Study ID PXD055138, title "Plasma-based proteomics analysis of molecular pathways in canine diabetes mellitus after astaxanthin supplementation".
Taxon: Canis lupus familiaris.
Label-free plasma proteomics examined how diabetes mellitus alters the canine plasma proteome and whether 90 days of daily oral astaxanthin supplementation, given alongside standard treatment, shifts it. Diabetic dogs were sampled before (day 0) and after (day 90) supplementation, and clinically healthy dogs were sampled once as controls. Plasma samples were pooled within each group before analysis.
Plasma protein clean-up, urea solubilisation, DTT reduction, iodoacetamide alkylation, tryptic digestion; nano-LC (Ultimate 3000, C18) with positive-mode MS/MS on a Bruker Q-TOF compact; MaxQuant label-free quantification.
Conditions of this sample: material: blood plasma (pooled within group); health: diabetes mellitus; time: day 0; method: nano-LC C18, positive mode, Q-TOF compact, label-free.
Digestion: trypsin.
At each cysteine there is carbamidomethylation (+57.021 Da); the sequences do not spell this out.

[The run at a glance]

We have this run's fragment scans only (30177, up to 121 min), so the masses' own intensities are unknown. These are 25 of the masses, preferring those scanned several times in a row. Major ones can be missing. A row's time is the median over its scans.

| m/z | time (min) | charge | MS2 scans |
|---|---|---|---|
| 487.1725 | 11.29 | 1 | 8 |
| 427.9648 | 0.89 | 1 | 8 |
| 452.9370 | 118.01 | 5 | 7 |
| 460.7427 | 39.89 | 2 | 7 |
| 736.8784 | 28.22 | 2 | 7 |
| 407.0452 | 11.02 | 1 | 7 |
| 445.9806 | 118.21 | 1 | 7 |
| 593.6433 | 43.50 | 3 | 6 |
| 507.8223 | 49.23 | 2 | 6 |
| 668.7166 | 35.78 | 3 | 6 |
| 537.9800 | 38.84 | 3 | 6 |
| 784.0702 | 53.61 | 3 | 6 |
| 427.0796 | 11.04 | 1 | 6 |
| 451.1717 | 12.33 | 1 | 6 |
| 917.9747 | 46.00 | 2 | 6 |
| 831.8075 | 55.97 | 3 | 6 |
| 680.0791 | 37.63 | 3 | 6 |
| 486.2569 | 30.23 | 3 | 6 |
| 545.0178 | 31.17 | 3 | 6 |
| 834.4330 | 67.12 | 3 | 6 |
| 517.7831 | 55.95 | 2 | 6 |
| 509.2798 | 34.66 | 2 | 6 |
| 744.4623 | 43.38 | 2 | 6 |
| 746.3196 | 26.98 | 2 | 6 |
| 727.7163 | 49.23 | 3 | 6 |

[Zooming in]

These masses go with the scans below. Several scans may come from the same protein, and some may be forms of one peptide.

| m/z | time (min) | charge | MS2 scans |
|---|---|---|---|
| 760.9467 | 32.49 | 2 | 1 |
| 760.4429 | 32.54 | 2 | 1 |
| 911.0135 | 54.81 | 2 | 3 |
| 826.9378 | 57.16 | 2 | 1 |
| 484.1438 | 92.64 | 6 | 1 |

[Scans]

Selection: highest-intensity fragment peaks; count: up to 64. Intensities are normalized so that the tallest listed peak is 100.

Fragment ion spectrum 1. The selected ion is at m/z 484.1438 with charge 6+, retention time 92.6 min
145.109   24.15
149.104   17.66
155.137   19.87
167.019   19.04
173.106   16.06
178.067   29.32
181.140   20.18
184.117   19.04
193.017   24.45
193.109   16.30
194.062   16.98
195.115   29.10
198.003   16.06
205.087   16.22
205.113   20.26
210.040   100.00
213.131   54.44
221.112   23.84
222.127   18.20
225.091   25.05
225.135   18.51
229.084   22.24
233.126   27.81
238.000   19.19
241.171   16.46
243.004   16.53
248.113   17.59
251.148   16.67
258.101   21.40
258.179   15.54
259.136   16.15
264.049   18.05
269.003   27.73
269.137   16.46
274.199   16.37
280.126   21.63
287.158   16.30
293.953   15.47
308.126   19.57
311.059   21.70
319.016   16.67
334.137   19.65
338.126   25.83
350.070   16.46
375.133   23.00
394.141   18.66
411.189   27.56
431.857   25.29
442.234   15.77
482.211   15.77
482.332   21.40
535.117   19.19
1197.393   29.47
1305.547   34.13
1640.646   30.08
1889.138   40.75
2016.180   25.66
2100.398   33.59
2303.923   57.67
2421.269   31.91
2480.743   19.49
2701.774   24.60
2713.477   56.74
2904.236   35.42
Annotation: no ion series assigned
Top candidate: unassigned

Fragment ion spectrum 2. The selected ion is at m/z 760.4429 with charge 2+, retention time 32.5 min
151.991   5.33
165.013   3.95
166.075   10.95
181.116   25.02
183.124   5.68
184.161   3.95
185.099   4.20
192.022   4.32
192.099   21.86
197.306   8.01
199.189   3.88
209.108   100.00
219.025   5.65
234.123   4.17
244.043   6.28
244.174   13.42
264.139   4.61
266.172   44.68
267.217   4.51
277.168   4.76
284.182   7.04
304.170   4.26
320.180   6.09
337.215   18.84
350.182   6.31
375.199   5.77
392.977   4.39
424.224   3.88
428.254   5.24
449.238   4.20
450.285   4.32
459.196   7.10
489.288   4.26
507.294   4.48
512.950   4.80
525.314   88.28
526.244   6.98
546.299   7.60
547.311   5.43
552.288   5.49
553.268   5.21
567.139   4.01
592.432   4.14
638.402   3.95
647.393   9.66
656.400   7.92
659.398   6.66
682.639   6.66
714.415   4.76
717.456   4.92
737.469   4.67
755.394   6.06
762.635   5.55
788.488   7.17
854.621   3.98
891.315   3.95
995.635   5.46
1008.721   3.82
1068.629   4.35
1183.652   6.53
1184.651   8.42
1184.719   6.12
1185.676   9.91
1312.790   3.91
Annotation: a2 181.116; int PS 185.099; b2 209.108; y2 244.174; b3-NH3 320.180; int SVY 350.182; y4 428.254; b9-H2O 2+ 489.288; y5 525.314; int PSVYV 546.299; int PSVYV isotope 547.311; y6 638.402; y12-H2O 2+ 647.393; y12 2+ 656.400; int PSVYVL 659.398; y7 737.469; y10-H2O 1068.629
Top candidate: AHKPSVYVLPPSPK (prob. 0.99)

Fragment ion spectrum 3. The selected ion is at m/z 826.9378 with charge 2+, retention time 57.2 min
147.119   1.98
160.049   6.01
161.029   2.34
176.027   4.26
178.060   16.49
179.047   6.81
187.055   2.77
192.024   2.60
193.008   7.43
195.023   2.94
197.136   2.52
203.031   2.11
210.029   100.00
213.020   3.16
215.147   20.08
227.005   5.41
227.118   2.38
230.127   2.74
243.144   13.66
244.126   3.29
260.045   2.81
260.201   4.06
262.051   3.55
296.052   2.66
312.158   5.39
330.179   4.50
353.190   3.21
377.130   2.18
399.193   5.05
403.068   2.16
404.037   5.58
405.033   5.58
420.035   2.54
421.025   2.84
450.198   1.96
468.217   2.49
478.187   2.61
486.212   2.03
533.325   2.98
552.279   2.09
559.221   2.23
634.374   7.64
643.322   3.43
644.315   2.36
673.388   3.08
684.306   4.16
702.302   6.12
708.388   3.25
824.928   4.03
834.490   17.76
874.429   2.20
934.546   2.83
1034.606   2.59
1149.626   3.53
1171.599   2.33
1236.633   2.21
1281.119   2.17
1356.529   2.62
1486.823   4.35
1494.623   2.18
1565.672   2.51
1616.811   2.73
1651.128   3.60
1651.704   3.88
Annotation: y1 147.119; a2 215.147; b2 243.144; y2 260.201; b3-H2O 312.158; b3 330.179; b4-H2O 399.193; b5-H2O 486.212; y4 533.325; y5 634.374; b7-H2O 702.302; y7 834.490; y9 1034.606; y10 1149.626; y11 1236.633
Top candidate: ELSSSDTVSITCLIK (prob. 0.99)

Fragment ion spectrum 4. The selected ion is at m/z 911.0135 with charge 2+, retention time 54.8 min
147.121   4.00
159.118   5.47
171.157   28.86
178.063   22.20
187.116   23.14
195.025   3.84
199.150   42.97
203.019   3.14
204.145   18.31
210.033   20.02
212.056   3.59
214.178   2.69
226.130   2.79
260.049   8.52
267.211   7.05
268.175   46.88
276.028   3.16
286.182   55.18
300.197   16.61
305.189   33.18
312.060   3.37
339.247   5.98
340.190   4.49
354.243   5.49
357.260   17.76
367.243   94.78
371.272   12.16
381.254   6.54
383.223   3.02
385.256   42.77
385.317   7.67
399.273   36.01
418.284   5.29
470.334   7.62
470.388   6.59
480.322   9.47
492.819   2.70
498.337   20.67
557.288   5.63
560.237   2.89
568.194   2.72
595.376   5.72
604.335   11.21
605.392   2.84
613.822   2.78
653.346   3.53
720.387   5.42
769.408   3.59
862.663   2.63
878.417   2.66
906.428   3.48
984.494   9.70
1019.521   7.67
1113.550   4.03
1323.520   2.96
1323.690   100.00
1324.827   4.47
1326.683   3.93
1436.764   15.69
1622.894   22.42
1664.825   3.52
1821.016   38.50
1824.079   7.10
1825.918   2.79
Annotation: y1 147.121; a2 171.157; y2-NH3 187.116; b2 199.150; y2 204.145; b3-H2O 268.175; b3 286.182; int SVL 300.197; y3 305.189; int PIE 340.190; a4 357.260; b4-H2O 367.243; b4 385.256; int VSVL 399.273; y4 418.284; a5 470.334; b5-H2O 480.322; b5 498.337; y9 2+ 557.288; b6 595.376; y5 604.335; y10 2+ 613.822; y11-H2O 2+ 653.346; y8 984.494; y9 1113.550; y11 1323.690; y12 1436.764; y14 1622.894; precursor 1821.016
Top candidate: VVSVLPIEHQDWLTGK (prob. 0.99)

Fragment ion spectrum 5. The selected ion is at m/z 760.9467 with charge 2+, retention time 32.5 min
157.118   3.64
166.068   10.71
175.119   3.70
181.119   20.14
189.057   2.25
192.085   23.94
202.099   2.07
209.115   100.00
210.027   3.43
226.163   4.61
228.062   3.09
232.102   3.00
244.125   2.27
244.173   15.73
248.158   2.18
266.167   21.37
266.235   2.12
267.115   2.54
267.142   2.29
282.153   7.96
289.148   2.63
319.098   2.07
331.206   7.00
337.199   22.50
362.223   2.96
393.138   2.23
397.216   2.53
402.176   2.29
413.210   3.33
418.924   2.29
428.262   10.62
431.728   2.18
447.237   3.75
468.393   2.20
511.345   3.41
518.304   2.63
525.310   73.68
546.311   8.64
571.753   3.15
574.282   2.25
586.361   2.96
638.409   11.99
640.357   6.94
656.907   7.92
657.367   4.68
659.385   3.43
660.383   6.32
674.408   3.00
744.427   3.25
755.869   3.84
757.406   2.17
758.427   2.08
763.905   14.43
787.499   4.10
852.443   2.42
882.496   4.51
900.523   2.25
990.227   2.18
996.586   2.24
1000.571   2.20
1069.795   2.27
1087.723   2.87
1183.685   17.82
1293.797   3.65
Annotation: y2 244.173; int PPS 282.153; y3 331.206; b3 337.199; y4 428.262; int PSVY 447.237; y5 525.310; b11-H2O 2+ 586.361; y6 638.409; int PSVYVL 659.385; int PSVYVL isotope 660.383; b8 882.496; y8 900.523; y11 1183.685; y12-H2O 1293.797
Top candidate: AHKPSVYVLPPSPK isolated at M+1 (prob. 0.99)

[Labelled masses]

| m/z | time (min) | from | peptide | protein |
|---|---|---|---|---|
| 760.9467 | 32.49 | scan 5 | AHKPSVYVLPPSPK isolated at M+1 | Ig-like domain-containing protein (A0A8I3RZS1) |
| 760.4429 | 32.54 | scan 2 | AHKPSVYVLPPSPK | Ig-like domain-containing protein (A0A8I3RZS1) |
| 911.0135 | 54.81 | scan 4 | VVSVLPIEHQDWLTGK | Ig-like domain-containing protein (A0A8I3RZS1) |
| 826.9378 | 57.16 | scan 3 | ELSSSDTVSITCLIK | a variant or close relative of Ig-like domain-containing protein (A0A8I3RZS1) |
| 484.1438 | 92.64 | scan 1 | unassigned | - |

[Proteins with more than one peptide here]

- Scans 2, 3, 4 and 5: 3 peptides of Ig-like domain-containing protein (A0A8I3RZS1) or of its close relatives.